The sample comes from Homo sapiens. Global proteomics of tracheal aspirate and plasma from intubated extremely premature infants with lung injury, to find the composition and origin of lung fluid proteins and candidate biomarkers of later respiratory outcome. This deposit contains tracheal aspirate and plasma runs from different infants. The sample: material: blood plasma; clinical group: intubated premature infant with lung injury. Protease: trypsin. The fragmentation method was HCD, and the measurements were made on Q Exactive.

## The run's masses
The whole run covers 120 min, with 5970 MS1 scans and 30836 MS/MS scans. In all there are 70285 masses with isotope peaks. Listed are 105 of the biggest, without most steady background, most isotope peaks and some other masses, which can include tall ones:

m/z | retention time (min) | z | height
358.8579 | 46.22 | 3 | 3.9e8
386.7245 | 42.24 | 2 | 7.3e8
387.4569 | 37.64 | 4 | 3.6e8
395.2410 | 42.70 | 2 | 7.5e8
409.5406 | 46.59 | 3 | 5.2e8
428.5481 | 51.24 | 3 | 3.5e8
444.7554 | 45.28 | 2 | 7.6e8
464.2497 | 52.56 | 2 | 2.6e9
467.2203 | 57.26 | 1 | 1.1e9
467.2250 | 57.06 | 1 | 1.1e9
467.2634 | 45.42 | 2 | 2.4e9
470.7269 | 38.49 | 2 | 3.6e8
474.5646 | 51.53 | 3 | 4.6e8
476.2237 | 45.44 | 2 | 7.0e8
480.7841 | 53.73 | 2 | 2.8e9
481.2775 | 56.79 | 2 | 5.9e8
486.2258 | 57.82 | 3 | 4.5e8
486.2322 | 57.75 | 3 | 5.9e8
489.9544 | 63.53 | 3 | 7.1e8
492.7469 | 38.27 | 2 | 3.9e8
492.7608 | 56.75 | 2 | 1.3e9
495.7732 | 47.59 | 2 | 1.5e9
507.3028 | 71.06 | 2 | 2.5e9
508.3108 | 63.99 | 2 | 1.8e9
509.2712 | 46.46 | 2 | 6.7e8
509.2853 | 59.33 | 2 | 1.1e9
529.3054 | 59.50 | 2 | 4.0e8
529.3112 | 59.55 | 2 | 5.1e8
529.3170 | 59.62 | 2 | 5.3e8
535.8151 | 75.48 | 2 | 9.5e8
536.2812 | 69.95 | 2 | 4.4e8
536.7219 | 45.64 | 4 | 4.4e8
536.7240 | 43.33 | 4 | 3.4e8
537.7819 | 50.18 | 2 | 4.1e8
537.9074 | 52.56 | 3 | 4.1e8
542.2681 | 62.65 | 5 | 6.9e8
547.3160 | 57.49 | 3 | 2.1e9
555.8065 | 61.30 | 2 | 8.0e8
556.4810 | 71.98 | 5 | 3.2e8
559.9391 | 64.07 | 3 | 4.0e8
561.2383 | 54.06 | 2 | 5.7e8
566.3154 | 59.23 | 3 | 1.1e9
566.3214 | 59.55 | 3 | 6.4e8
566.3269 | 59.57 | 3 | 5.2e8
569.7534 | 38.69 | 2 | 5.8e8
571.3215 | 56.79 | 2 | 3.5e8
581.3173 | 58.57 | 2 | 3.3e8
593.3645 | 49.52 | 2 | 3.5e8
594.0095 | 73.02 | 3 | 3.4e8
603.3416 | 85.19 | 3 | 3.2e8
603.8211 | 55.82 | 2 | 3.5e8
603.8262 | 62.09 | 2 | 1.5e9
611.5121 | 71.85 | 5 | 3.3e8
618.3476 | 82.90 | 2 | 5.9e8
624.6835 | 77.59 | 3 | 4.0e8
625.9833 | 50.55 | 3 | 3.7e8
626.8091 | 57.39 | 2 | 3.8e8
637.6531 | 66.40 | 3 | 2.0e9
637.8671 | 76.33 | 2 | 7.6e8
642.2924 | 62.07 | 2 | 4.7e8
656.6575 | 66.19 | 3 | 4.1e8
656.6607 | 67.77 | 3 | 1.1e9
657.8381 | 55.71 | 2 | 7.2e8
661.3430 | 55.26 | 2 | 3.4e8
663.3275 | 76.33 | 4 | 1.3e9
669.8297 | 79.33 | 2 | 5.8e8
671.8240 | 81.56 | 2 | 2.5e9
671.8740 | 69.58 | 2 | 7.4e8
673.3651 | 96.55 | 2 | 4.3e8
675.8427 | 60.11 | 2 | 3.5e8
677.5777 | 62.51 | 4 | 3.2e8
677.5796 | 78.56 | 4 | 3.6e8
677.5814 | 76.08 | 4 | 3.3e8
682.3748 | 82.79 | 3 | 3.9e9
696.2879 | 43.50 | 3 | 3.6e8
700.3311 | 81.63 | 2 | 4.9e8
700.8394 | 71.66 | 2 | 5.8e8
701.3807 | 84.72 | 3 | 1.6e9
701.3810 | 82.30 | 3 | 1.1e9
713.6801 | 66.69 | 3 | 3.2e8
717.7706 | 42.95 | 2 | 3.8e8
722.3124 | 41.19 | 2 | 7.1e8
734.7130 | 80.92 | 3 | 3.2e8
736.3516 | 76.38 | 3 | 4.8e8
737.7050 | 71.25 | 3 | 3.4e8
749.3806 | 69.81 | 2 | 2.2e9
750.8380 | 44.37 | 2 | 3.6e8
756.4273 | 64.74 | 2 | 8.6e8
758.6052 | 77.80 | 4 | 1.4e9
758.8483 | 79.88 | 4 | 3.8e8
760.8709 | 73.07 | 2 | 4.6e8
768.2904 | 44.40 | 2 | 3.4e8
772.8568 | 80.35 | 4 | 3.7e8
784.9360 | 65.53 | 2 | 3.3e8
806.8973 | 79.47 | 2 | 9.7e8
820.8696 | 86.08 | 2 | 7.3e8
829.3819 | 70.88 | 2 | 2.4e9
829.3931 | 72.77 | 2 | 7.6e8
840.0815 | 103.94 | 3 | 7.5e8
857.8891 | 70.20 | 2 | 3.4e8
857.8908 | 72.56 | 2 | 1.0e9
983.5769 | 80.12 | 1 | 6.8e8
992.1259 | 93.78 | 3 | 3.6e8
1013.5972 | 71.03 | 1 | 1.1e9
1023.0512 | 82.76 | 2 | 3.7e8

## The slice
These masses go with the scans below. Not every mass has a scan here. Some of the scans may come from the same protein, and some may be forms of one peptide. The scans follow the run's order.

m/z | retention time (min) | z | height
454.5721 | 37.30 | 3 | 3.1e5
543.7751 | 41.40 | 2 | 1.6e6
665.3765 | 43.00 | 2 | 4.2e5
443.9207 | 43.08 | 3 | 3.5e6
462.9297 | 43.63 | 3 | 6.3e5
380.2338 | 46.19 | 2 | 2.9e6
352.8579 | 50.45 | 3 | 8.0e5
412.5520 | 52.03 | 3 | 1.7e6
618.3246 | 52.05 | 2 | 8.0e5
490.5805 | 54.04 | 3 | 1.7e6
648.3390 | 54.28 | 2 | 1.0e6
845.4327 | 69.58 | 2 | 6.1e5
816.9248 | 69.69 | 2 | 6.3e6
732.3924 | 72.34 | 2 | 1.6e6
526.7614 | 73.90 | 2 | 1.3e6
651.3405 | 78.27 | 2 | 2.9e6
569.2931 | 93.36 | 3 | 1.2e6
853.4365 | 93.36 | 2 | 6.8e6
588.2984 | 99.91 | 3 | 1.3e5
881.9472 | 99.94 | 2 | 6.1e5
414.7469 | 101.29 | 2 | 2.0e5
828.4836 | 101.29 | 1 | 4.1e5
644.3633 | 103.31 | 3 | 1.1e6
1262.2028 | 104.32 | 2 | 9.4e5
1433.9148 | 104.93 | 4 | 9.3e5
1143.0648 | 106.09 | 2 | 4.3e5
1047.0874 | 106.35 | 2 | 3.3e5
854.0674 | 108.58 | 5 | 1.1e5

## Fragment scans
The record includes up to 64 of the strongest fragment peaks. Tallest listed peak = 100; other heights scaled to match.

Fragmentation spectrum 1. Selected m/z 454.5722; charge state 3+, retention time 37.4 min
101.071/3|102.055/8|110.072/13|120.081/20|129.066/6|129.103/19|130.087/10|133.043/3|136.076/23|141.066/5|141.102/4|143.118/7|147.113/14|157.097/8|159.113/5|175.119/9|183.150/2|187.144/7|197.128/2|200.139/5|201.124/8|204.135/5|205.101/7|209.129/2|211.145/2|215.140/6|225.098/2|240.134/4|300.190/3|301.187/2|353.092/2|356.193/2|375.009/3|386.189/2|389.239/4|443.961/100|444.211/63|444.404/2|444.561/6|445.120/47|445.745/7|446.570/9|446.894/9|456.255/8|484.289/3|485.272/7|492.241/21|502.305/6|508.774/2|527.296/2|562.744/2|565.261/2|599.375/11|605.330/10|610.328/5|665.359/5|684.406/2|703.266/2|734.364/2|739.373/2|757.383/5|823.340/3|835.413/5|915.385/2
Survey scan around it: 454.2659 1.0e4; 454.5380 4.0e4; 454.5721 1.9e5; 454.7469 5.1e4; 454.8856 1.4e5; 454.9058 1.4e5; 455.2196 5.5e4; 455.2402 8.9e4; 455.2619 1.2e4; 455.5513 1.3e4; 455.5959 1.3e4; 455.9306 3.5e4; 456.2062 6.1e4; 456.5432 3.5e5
Proposed peptides: unidentified

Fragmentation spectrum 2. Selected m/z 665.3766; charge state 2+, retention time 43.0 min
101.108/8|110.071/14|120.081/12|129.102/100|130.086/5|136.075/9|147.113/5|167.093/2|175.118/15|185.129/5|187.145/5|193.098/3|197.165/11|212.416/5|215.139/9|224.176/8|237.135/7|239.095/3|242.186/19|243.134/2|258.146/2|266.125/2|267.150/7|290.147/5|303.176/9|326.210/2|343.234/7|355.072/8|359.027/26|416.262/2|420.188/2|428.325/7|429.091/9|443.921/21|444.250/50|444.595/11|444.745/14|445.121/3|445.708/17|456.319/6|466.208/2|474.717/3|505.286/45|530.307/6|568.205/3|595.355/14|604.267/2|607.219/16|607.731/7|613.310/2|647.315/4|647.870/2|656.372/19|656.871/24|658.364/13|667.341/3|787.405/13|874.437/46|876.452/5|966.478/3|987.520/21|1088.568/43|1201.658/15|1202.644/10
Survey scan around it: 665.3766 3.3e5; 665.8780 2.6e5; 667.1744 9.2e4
Proposed peptides:
  KLTISEQNIQR - 0.99
Labelled peaks:
101.108,a1
175.118,y1
187.145,internal-LT-CO
215.139,internal-LT
224.176,b2-H2O
242.186,b2
303.176,y2
326.210,b3-NH3
343.234,b3
416.262,y3
428.325,a4
456.319,b4
505.286,b9-H2O 2+
530.307,y4
656.372,p-H2O 2+
656.871,p-NH3 2+
658.364,y5
787.405,y6
874.437,y7
987.520,y8
1088.568,y9
1201.658,y10

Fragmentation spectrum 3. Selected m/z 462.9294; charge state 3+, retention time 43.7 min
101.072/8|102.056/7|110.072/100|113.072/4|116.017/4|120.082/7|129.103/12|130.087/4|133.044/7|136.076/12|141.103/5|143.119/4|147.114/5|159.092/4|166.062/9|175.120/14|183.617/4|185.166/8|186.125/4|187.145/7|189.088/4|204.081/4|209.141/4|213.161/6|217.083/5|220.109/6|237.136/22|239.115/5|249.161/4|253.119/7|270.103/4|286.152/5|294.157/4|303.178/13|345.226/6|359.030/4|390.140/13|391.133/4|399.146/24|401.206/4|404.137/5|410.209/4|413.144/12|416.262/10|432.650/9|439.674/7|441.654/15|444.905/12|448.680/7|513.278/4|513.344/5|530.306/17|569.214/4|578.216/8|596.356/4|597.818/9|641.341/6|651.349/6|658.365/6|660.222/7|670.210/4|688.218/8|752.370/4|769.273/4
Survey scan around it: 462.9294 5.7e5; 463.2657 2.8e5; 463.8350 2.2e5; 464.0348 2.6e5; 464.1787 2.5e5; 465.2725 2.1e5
Proposed peptides:
  [Carbamidomethyl]-KLTISEQNIQR - 0.40
  K[Carbamidomethyl]LTISEQNIQR - 0.15
  KLTISE[Carbamidomethyl]QNIQR - 0.10
Positional isomers that this scan does not fully resolve.
Labelled peaks (first sequence):
101.072,immonium Q
102.056,immonium E
141.103,b2-H2O 2+
175.120,y1
186.125,b1
286.152,y2-NH3
303.178,y2
416.262,y3
513.278,y4-NH3
513.344,b4
530.306,y4
641.341,y5-NH3
658.365,y5

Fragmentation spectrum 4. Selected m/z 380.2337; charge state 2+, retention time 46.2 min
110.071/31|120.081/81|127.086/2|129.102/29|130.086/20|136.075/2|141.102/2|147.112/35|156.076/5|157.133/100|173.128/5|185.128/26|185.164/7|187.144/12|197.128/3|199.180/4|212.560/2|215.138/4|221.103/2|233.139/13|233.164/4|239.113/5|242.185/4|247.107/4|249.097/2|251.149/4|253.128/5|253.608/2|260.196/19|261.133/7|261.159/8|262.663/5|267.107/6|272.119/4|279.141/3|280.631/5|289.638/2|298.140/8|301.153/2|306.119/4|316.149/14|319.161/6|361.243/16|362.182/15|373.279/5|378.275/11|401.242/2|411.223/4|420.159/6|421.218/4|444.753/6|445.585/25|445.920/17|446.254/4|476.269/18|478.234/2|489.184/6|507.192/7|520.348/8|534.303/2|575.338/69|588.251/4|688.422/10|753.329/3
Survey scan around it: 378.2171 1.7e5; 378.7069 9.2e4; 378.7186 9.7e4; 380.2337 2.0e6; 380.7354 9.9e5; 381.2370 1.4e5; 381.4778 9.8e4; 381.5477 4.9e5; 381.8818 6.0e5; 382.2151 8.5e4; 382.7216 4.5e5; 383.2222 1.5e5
Proposed peptides:
  ALVDTLK - 0.99
Labelled peaks:
129.102,y1-H2O
130.086,y1-NH3
147.112,y1
157.133,a2
185.128,b2
187.144,internal-TL-CO
197.128,internal-TL-H2O
215.138,internal-TL
242.185,y2-H2O
260.196,y2
298.140,internal-VDT-H2O
316.149,internal-VDT
361.243,y3
476.269,y4
575.338,y5
688.422,y6

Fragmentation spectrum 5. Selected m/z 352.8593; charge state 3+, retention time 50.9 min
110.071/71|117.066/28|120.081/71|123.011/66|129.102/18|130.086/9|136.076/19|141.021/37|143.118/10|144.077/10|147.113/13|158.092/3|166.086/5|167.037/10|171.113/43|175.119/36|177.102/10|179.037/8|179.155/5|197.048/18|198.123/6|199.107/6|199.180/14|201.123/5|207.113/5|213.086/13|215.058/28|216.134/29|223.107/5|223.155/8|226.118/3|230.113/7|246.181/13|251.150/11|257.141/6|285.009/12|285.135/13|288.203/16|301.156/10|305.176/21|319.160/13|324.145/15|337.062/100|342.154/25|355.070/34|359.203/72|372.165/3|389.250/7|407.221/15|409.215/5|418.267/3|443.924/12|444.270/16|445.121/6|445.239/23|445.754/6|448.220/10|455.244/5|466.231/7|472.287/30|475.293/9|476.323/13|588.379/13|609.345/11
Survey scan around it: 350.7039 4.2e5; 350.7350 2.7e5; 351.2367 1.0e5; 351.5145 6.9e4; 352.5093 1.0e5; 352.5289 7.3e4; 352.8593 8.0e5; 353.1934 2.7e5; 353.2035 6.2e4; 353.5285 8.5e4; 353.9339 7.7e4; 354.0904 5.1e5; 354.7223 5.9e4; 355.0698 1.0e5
Proposed peptides:
  [Carbamidomethyl]-SVGFHLPSR - 0.70
Labelled peaks:
110.071,immonium H
117.066,a1
120.081,immonium F
158.092,y1-NH3
175.119,y1
216.134,a2
226.118,b2-H2O
305.176,y5 2+
342.154,internal-GFH
359.203,y3
407.221,y7 2+
448.220,b4
472.287,y4
609.345,y5

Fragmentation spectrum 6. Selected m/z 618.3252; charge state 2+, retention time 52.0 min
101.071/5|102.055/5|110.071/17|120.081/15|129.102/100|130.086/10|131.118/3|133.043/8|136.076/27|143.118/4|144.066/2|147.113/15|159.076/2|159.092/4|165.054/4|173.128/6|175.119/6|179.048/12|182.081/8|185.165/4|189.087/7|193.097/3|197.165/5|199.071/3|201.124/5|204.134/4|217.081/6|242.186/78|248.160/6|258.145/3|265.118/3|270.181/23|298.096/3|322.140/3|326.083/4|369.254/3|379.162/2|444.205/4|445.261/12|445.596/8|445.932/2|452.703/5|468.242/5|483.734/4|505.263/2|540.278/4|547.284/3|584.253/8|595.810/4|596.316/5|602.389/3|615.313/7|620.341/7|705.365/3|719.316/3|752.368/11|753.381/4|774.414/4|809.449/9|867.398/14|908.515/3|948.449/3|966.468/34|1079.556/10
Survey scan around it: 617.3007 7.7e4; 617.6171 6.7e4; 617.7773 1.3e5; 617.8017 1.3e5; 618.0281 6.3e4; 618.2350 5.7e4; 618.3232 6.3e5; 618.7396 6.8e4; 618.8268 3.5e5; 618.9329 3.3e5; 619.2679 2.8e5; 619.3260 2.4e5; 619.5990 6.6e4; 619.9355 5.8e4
Proposed peptides:
  [Carbamidomethyl]-VLVDHFGYTK - 0.85
Labelled peaks:
110.071,immonium H
120.081,immonium F
129.102,a1
130.086,y1-NH3
136.076,immonium Y
147.113,y1
242.186,a2
248.160,y2
265.118,internal-YT
270.181,b2
322.140,internal-GYT
369.254,b3
468.242,y4
483.734,y8 2+
540.278,y9 2+
615.313,y5
752.368,y6
867.398,y7
948.449,y8-H2O
966.468,y8
1079.556,y9

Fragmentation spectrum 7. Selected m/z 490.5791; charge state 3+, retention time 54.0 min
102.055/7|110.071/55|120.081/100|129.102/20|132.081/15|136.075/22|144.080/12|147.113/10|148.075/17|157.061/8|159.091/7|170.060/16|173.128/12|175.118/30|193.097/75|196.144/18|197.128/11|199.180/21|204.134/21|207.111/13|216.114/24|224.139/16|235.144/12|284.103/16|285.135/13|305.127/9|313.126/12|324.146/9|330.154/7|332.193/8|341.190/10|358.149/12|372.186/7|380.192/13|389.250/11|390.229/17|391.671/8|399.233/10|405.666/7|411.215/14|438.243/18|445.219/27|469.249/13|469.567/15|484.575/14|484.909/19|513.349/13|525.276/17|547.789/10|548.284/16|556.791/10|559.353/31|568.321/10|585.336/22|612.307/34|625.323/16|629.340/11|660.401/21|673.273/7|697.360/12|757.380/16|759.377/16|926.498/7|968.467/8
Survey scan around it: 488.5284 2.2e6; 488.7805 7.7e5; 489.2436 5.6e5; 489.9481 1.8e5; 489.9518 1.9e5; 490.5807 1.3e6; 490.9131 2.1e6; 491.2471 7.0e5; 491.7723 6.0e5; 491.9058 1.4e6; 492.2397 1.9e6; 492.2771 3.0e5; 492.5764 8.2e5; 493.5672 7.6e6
Proposed peptides:
  [Carbamidomethyl]-YHWEHTGLTLR - 0.75
  YH[Carbamidomethyl]WEHTGLTLR - 0.10
Positional isomers that this scan does not fully resolve.
Labelled peaks (first sequence):
102.055,immonium E
110.071,immonium H
136.075,immonium Y
159.091,immonium W
175.118,y1
193.097,a1
330.154,a2
358.149,b2
389.250,y3
390.229,y7-H2O 2+
399.233,y7 2+
405.666,b5 2+
484.575,p-H2O 3+
484.909,p-NH3 3+
547.789,y9-H2O 2+
548.284,y9-NH3 2+
556.791,y9 2+
559.353,y5
625.323,y10 2+
660.401,y6
673.273,b4
926.498,y8

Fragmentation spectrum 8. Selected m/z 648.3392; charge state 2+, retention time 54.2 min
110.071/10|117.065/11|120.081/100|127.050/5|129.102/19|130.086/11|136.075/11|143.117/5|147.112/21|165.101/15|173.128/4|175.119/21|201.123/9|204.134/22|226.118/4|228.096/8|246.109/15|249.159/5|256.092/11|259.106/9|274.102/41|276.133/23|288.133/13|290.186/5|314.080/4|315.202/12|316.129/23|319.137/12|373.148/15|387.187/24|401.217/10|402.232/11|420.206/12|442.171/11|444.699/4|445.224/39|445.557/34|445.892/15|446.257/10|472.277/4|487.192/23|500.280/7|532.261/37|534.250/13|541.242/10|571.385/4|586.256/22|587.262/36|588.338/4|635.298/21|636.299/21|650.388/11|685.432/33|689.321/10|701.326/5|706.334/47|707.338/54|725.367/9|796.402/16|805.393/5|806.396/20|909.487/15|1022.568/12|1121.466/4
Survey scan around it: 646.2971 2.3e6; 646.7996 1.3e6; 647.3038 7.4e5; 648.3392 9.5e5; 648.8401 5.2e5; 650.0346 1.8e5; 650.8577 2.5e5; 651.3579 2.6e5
Proposed peptides:
  [Carbamidomethyl]-SEILAHWSPAK - 0.50
  SE[Carbamidomethyl]ILAHWSPAK - 0.20
Positional isomers that this scan does not fully resolve.
Labelled peaks (first sequence):
110.071,immonium H
117.065,a1
129.102,y1-H2O
130.086,y1-NH3
147.112,y1
201.123,y2-NH3
246.109,a2
256.092,b2-H2O
274.102,b2
315.202,y3
387.187,b3
402.232,y4
725.367,y6
796.402,y7
909.487,y8
1022.568,y9

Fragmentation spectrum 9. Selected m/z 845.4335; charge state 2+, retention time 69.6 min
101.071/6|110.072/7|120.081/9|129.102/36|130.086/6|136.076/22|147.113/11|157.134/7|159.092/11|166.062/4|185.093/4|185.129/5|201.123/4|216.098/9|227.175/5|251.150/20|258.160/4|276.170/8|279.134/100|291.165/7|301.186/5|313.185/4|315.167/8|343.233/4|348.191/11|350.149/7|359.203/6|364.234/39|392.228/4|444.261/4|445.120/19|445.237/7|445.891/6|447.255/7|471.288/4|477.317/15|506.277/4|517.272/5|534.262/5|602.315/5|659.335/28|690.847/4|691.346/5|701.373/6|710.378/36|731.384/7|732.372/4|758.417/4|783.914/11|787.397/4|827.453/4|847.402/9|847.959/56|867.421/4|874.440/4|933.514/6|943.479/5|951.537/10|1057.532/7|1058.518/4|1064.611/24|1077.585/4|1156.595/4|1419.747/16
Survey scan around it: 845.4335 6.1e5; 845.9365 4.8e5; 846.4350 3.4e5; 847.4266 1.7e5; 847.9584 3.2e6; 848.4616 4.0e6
Proposed peptides: unknown

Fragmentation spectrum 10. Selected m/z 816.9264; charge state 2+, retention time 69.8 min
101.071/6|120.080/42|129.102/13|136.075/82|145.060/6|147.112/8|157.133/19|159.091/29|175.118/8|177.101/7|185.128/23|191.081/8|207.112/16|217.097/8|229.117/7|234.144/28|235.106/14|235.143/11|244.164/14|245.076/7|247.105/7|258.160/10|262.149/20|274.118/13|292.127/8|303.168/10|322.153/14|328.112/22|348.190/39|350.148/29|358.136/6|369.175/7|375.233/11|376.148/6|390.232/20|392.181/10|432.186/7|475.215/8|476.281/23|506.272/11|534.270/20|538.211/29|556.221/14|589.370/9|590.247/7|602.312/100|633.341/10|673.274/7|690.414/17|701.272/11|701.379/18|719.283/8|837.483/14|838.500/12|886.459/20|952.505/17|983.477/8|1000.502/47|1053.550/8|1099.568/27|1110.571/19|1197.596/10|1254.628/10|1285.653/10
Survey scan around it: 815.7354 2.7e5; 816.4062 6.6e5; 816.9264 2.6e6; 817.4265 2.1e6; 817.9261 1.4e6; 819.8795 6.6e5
Proposed peptides:
  ALYWVNGQVPDGVSK - 0.99
Labelled peaks:
101.071,immonium Q
129.102,y1-H2O
136.075,immonium Y
147.112,y1
157.133,a2
159.091,immonium W
185.128,b2
234.144,y2
322.153,internal-YW-CO
348.190,b3
350.148,internal-YW
369.175,internal-VPDG
390.232,y4
506.272,a4
534.270,b4
602.312,y6
633.341,b5
701.379,y7
886.459,y9
983.477,y10-NH3
1000.502,y10
1099.568,y11
1110.571,b10-H2O
1285.653,y12

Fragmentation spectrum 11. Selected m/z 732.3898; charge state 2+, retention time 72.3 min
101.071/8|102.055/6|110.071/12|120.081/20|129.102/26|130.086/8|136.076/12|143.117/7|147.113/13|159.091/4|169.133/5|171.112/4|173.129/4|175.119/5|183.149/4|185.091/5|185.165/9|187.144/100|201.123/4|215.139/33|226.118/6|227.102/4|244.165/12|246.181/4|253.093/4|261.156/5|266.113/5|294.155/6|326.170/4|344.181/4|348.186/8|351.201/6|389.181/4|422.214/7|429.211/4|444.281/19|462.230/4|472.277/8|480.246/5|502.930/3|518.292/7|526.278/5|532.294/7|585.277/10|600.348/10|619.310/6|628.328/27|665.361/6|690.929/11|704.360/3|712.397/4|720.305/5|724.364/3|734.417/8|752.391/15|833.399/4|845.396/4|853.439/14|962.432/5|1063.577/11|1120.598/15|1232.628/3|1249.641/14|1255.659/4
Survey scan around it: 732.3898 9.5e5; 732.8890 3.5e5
Proposed peptides:
  TIEGPLTSFGLSNK - 0.99
Labelled peaks:
102.055,immonium E
120.081,immonium F
129.102,y1-H2O
130.086,y1-NH3
143.117,internal-GL-CO
147.113,y1
171.112,internal-GL
173.129,internal-LS-CO
187.144,a2
201.123,internal-LS
215.139,b2
261.156,y2
326.170,b3-H2O
344.181,b3
348.186,y3
480.246,b5-H2O
518.292,y5
532.294,y10 2+
665.361,y6
752.391,y7
853.439,y8
1063.577,y10
1120.598,y11
1249.641,y12

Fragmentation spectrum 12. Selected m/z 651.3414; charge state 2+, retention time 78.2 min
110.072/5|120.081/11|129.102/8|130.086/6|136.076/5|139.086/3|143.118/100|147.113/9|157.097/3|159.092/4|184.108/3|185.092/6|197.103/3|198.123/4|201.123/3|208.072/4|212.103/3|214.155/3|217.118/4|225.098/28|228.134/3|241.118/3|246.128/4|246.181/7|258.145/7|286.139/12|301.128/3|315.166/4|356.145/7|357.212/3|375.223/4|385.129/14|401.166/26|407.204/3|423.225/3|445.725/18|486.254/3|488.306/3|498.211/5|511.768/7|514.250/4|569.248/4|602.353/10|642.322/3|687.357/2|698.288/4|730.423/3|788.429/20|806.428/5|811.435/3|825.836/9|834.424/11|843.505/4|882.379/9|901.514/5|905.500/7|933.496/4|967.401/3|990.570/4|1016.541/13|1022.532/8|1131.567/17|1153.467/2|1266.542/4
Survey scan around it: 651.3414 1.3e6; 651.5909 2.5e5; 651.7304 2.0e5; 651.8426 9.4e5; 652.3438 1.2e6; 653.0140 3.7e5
Proposed peptides:
  [Carbamidomethyl]-IDDIWNLEVK - 0.85
Labelled peaks:
129.102,y1-H2O
130.086,y1-NH3
143.118,a1
147.113,y1
159.092,immonium W
228.134,internal-NL
246.181,y2
258.145,a2
286.139,b2
301.128,internal-WN
357.212,y3-H2O
375.223,y3
401.166,b3
486.254,a4
488.306,y4
514.250,b4
602.353,y5
788.429,y6
901.514,y7
1016.541,y8
1131.567,y9

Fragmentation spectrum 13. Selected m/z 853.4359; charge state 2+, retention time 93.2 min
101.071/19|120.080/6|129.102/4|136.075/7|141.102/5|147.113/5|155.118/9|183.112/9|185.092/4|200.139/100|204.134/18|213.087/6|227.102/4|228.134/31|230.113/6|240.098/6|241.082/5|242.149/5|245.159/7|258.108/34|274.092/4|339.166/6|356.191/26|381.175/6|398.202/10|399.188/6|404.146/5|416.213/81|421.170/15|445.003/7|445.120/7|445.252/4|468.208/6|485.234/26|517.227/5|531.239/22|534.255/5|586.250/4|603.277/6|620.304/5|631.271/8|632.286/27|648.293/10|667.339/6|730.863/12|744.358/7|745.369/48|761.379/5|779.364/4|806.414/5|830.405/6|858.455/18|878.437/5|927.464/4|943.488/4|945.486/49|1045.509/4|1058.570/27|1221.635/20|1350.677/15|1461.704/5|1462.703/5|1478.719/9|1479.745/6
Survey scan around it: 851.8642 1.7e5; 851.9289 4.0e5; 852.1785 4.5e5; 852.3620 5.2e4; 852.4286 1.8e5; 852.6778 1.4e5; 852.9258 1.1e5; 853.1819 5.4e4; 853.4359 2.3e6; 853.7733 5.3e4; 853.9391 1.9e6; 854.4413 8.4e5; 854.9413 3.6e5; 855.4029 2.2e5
Proposed peptides:
  NIQEYLSILTDPDGK - 0.99
Labelled peaks:
101.071,immonium Q
129.102,y1-H2O
136.075,immonium Y
147.113,y1
185.092,internal-DP-CO
200.139,a2
204.134,y2
213.087,internal-DP
228.134,b2
230.113,internal-QE-CO
240.098,internal-QE-H2O
242.149,internal-IQ
258.108,internal-QE
339.166,b3-NH3
356.191,b3
398.202,y4-H2O
399.188,y4-NH3
416.213,y4
421.170,internal-QEY
468.208,b4-NH3
485.234,b4
531.239,y5
534.255,internal-IQEY
620.304,a5
631.271,b5-NH3
632.286,y6
648.293,b5
730.863,y13-H2O 2+
744.358,b6-NH3
745.369,y7
761.379,b6
830.405,b7-H2O
858.455,y8
943.488,b8-H2O
945.486,y9
1058.570,y10
1221.635,y11
1350.677,y12
1461.704,y13-NH3
1462.703,y13-NH3 isotope

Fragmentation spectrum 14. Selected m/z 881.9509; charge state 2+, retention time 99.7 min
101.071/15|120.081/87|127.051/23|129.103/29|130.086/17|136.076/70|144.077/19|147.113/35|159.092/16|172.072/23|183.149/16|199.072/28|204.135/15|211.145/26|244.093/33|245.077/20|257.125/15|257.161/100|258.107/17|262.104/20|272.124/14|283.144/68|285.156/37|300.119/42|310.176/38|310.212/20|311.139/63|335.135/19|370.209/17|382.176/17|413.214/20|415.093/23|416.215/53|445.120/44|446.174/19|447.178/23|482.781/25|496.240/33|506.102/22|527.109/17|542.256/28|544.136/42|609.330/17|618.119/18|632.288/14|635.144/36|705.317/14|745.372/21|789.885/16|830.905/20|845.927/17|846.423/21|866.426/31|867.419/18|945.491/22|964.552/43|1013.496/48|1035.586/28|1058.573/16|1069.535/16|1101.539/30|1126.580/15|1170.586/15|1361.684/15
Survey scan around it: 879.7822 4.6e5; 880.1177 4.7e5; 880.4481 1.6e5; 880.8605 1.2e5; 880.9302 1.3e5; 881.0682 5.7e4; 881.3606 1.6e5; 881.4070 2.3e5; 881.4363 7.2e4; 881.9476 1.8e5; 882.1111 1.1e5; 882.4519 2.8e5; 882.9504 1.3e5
Relative to scan 13, the neutral mass is about 57.03 Da heavier. Recurring here: that scan's y1, y2, y4, y6, y7, y9 and y10. Shifted by that mass: scan 13's b2 to 285.156, b3 to 413.214, b4 to 542.256, b5 to 705.317.
Proposed peptides:
  [Carbamidomethyl]-NIQEYLSILTDPDGK - 0.90
Labelled peaks:
101.071,immonium Q
129.103,y1-H2O
130.086,y1-NH3
136.076,immonium Y
144.077,a1
147.113,y1
172.072,b1
204.135,y2
257.161,a2
285.156,b2
413.214,b3
416.215,y4
542.256,b4
632.288,y6
705.317,b5
745.372,y7
945.491,y9
1058.573,y10

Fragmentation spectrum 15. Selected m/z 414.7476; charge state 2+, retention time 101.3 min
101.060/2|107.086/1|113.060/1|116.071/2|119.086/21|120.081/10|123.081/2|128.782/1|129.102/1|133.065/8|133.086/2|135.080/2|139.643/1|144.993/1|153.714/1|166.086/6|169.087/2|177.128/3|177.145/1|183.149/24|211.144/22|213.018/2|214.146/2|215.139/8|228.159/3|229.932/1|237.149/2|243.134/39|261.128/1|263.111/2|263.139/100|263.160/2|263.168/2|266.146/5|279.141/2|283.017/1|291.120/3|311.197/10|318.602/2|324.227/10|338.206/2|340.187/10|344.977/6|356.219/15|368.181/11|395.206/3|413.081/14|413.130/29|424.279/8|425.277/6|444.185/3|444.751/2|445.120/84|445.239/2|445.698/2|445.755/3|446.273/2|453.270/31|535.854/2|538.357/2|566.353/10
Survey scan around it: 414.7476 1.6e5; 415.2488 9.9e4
Proposed peptides:
  IEIPLPF - 0.95
Labelled peaks:
120.081,immonium F
166.086,y1
215.139,a2
243.134,b2
263.139,y2
324.227,internal-IPL
338.206,b3-H2O
340.187,internal-EIP
356.219,b3
425.277,a4
453.270,b4
538.357,a5
566.353,b5

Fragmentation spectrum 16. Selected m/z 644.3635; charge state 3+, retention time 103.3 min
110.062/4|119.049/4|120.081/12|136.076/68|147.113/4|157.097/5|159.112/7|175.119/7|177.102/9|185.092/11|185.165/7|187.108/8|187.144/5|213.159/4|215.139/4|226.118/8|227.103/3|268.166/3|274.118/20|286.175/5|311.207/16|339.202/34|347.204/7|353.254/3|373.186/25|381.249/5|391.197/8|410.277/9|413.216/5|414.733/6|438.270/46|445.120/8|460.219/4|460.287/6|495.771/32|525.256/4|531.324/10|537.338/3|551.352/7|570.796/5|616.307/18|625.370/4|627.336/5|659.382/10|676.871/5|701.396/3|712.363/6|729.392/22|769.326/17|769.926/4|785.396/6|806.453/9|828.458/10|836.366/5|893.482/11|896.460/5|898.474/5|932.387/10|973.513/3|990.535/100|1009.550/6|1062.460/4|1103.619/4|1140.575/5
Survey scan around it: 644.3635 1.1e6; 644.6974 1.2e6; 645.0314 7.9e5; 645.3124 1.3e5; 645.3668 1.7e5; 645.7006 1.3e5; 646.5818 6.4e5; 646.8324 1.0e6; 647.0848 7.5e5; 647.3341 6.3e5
Proposed peptides:
  [Carbamidomethyl]-FSVPAGIVIPSFQALTAR - 0.70
Labelled peaks:
120.081,immonium F
157.097,internal-PS-CO
159.112,internal-SV-CO
175.119,y1
177.102,a1
185.092,internal-PS
185.165,internal-IV-CO
187.108,internal-SV
187.144,internal-LT-CO
213.159,internal-IV
215.139,internal-LT
226.118,internal-PAG
268.166,internal-VPA
274.118,b2-H2O
286.175,internal-ALT
339.202,internal-PAGI
347.204,y3
373.186,b3-H2O
391.197,b3
438.270,internal-PAGIV
460.219,internal-PSFQ
460.287,y4
495.771,y9 2+
531.324,y5
551.352,internal-PAGIVI
616.307,b6
659.382,y6
701.396,a7
729.392,b7
806.453,y7
828.458,b8
893.482,y8
973.513,y9-NH3
990.535,y9
1103.619,y10

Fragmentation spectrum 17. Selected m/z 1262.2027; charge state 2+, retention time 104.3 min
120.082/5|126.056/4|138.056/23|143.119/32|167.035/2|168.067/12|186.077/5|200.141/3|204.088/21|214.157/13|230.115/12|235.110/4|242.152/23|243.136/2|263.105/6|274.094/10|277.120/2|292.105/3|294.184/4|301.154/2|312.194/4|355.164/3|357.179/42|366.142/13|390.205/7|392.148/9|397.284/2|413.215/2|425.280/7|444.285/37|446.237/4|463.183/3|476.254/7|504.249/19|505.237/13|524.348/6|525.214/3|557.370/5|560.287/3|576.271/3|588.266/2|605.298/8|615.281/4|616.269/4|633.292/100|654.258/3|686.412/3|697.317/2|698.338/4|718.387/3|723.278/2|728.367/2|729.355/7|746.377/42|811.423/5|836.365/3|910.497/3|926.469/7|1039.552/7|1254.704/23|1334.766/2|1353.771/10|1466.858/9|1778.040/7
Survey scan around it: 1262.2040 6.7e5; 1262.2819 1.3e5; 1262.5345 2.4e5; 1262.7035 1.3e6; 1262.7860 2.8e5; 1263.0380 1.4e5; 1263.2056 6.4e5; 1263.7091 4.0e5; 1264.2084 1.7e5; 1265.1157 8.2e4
Proposed peptides:
  [Carbamidomethyl]-IADFELPTIIVPEQTIEIPSIK - 0.75
Labelled peaks:
120.082,immonium F
143.119,a1
214.157,a2
230.115,internal-QT
235.110,internal-DF-CO
242.152,b2
243.136,internal-EL
263.105,internal-DF
277.120,internal-FE
294.184,internal-LPT-H2O
312.194,internal-LPT
355.164,internal-PEQ
357.179,b3
390.205,internal-FEL
392.148,internal-DFE
425.280,internal-LPTI
444.285,y4
463.183,internal-ADFE
476.254,a4
504.249,b4
505.237,internal-DFEL
524.348,internal-PTIIV
557.370,y5
605.298,a5
615.281,b5-H2O
633.292,b5
686.412,y6
698.338,internal-PEQTIE
718.387,a6
728.367,b6-H2O
746.377,b6
926.469,b8-H2O
1039.552,b9-H2O
1254.704,y11
1353.771,y12
1466.858,y13
1778.040,y16

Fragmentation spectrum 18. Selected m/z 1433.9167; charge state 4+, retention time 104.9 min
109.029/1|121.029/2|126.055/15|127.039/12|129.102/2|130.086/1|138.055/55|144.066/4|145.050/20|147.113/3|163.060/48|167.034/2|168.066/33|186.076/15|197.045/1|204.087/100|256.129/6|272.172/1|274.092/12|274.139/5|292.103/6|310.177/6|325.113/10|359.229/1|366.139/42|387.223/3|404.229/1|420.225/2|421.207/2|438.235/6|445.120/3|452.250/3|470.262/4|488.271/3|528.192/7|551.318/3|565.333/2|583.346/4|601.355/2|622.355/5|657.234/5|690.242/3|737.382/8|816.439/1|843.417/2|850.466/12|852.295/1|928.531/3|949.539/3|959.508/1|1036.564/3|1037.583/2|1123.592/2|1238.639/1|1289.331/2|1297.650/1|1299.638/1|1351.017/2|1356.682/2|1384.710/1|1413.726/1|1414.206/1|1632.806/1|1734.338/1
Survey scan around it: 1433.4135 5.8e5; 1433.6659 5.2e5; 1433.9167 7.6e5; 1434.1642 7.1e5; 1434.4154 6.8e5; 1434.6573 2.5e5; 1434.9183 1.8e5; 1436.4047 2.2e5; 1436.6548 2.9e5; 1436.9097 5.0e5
Proposed peptides: no reliable match

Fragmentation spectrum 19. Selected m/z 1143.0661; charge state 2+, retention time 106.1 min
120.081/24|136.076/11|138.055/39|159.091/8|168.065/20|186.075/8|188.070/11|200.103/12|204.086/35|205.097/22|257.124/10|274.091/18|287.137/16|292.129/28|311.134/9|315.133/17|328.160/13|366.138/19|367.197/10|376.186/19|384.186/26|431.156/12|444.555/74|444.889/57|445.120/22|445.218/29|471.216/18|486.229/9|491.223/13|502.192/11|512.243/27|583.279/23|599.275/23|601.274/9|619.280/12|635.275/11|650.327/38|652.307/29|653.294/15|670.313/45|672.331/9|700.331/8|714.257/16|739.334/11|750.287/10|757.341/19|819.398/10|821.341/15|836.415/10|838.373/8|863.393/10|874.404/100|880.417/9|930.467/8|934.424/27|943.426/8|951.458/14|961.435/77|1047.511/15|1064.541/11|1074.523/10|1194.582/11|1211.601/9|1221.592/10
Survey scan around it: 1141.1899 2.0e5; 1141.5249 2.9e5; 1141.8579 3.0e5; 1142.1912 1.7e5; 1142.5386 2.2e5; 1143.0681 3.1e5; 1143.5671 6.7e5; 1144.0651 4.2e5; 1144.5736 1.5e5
Proposed peptides:
  IDFLNNYALFLSPSAQQASW - 0.99
Labelled peaks:
120.081,immonium F
136.076,immonium Y
159.091,immonium W
205.097,y1
287.137,internal-SAQ
292.129,y2
328.160,internal-AQQ
376.186,b3
384.186,internal-PSAQ
491.223,y4
512.243,internal-PSAQQ
583.279,internal-PSAQQA
601.274,y5-H2O
619.280,y5
700.331,b6-NH3
863.393,b7-NH3
874.404,y8
880.417,b7
934.424,b8-NH3
943.426,y9-H2O
951.458,b8
961.435,y9
1047.511,b9-NH3
1064.541,b9
1074.523,y10
1194.582,b10-NH3
1211.601,b10
1221.592,y11

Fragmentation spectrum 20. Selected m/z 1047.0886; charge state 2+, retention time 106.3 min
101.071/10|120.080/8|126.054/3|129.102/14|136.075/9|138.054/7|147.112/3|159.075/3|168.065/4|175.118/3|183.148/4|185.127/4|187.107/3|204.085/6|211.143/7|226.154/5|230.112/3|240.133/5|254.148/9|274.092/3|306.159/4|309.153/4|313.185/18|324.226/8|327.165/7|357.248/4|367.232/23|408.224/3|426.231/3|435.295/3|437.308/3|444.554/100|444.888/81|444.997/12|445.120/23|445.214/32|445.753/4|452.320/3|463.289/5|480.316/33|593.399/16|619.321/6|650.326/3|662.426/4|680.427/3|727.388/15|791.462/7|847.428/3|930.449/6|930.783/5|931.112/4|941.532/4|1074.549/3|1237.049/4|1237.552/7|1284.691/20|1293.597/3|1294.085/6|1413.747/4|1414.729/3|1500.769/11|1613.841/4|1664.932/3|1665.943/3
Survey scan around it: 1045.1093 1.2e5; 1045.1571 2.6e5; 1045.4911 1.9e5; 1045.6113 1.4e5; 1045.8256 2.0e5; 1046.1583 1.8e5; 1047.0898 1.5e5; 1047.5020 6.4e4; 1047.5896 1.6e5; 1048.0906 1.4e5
Proposed peptides:
  [Carbamidomethyl]-VPLLLSEPINIIDALEMR - 0.75
Labelled peaks:
129.102,a1
175.118,y1
226.154,a2
254.148,b2
306.159,y2
324.226,internal-PLL
367.232,b3
437.308,internal-PLLL
452.320,a4
480.316,b4
593.399,b5
619.321,y5
662.426,b6-H2O
680.427,b6
791.462,b7-H2O
847.428,y7
1074.549,y9
1284.691,y11
1413.747,y12
1500.769,y13
1613.841,y14

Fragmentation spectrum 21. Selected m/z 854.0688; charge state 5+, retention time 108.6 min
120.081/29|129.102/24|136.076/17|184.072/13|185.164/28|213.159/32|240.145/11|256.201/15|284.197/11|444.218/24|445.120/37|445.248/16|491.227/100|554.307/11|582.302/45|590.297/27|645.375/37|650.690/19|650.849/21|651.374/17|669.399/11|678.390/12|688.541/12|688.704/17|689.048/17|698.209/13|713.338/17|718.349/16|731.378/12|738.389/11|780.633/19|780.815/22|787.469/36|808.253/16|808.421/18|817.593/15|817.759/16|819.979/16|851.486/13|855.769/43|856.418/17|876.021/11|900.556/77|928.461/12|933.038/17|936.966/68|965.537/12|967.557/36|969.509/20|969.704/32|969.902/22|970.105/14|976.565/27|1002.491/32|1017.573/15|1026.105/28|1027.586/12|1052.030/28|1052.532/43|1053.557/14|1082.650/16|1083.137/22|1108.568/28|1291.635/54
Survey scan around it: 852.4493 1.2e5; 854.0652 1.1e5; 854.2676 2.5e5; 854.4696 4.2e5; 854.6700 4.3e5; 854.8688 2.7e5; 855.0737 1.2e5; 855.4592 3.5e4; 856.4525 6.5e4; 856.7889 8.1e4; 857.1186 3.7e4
Proposed peptides:
  VLADKFIIPGLKLNDLNSVLVMPTFHVPFTDLQVPSC[Carbamidomethyl]K - 0.90
Labelled peaks:
120.081,immonium F
129.102,y1-H2O
185.164,a2
213.159,b2
256.201,a3
284.197,b3
445.248,internal-VPFT
491.227,y4
582.302,internal-PTFHV
590.297,y5
651.374,b18 3+
718.349,y6
787.469,b7
876.021,b16 2+
900.556,b8
928.461,y8-H2O
933.038,b17 2+
936.966,y16 2+
967.557,b18-H2O 2+
976.565,b18 2+
1002.491,y17 2+
1017.573,b19-NH3 2+
1026.105,b19 2+
1052.030,y18 2+
1052.532,y18 2+ isotope
1082.650,b20 2+
1108.568,y19 2+
1291.635,y11

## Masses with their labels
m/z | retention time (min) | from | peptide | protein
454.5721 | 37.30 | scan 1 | unknown | -
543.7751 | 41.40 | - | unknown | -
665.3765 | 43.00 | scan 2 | KLTISEQNIQR | APOB
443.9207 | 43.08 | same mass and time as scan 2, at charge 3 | KLTISEQNIQR | APOB
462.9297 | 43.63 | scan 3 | [Carbamidomethyl]-KLTISEQNIQR (only a guess) | APOB, if the peptide is right
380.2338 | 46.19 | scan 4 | ALVDTLK | APOB (or a close relative)
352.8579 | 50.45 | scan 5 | [Carbamidomethyl]-SVGFHLPSR (uncertain) | APOB, if the peptide is right
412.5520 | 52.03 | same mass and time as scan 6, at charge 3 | [Carbamidomethyl]-VLVDHFGYTK | APOB
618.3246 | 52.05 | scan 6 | [Carbamidomethyl]-VLVDHFGYTK | APOB
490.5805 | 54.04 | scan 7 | [Carbamidomethyl]-YHWEHTGLTLR (site uncertain) | APOB
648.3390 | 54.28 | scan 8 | [Carbamidomethyl]-SEILAHWSPAK (uncertain) | APOB, if the peptide is right
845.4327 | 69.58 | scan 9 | unknown | -
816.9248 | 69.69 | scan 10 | ALYWVNGQVPDGVSK | APOB
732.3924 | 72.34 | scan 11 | TIEGPLTSFGLSNK | APOB
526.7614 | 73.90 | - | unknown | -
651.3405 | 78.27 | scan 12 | [Carbamidomethyl]-IDDIWNLEVK | APOB
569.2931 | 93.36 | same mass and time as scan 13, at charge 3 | NIQEYLSILTDPDGK | APOB
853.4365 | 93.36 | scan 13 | NIQEYLSILTDPDGK | APOB
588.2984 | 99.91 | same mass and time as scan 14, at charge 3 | [Carbamidomethyl]-NIQEYLSILTDPDGK | APOB
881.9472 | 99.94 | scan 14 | [Carbamidomethyl]-NIQEYLSILTDPDGK | APOB
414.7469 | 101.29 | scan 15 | IEIPLPF | APOB
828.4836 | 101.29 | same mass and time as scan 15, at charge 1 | IEIPLPF | APOB
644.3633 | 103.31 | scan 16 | [Carbamidomethyl]-FSVPAGIVIPSFQALTAR (uncertain) | APOB, if the peptide is right
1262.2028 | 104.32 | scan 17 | [Carbamidomethyl]-IADFELPTIIVPEQTIEIPSIK (uncertain) | APOB, if the peptide is right
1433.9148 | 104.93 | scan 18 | unknown | -
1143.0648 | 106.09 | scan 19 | IDFLNNYALFLSPSAQQASW | APOB
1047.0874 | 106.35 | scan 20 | [Carbamidomethyl]-VPLLLSEPINIIDALEMR (uncertain) | APOB, if the peptide is right
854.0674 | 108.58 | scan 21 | VLADKFIIPGLKLNDLNSVLVMPTFHVPFTDLQVPSC[Carbamidomethyl]K | APOB

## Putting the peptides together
- Scans 2, 4, 6, 7, 10, 11, 12, 13, 14, 15, 19 and 21: 11 peptides of Apolipoprotein B-100 (APOB, P04114). These scans cover residues 334-344, 718-742, 1028-1034, 1296-1302, 2949-2962, 3068-3087, 3538-3547, 3725-3762, 4088-4098 and 4447-4461 of its 4563 residues. 1 of the peptides could also come from a close relative. Scans 3, 5, 8, 16, 17 and 20 may belong here too.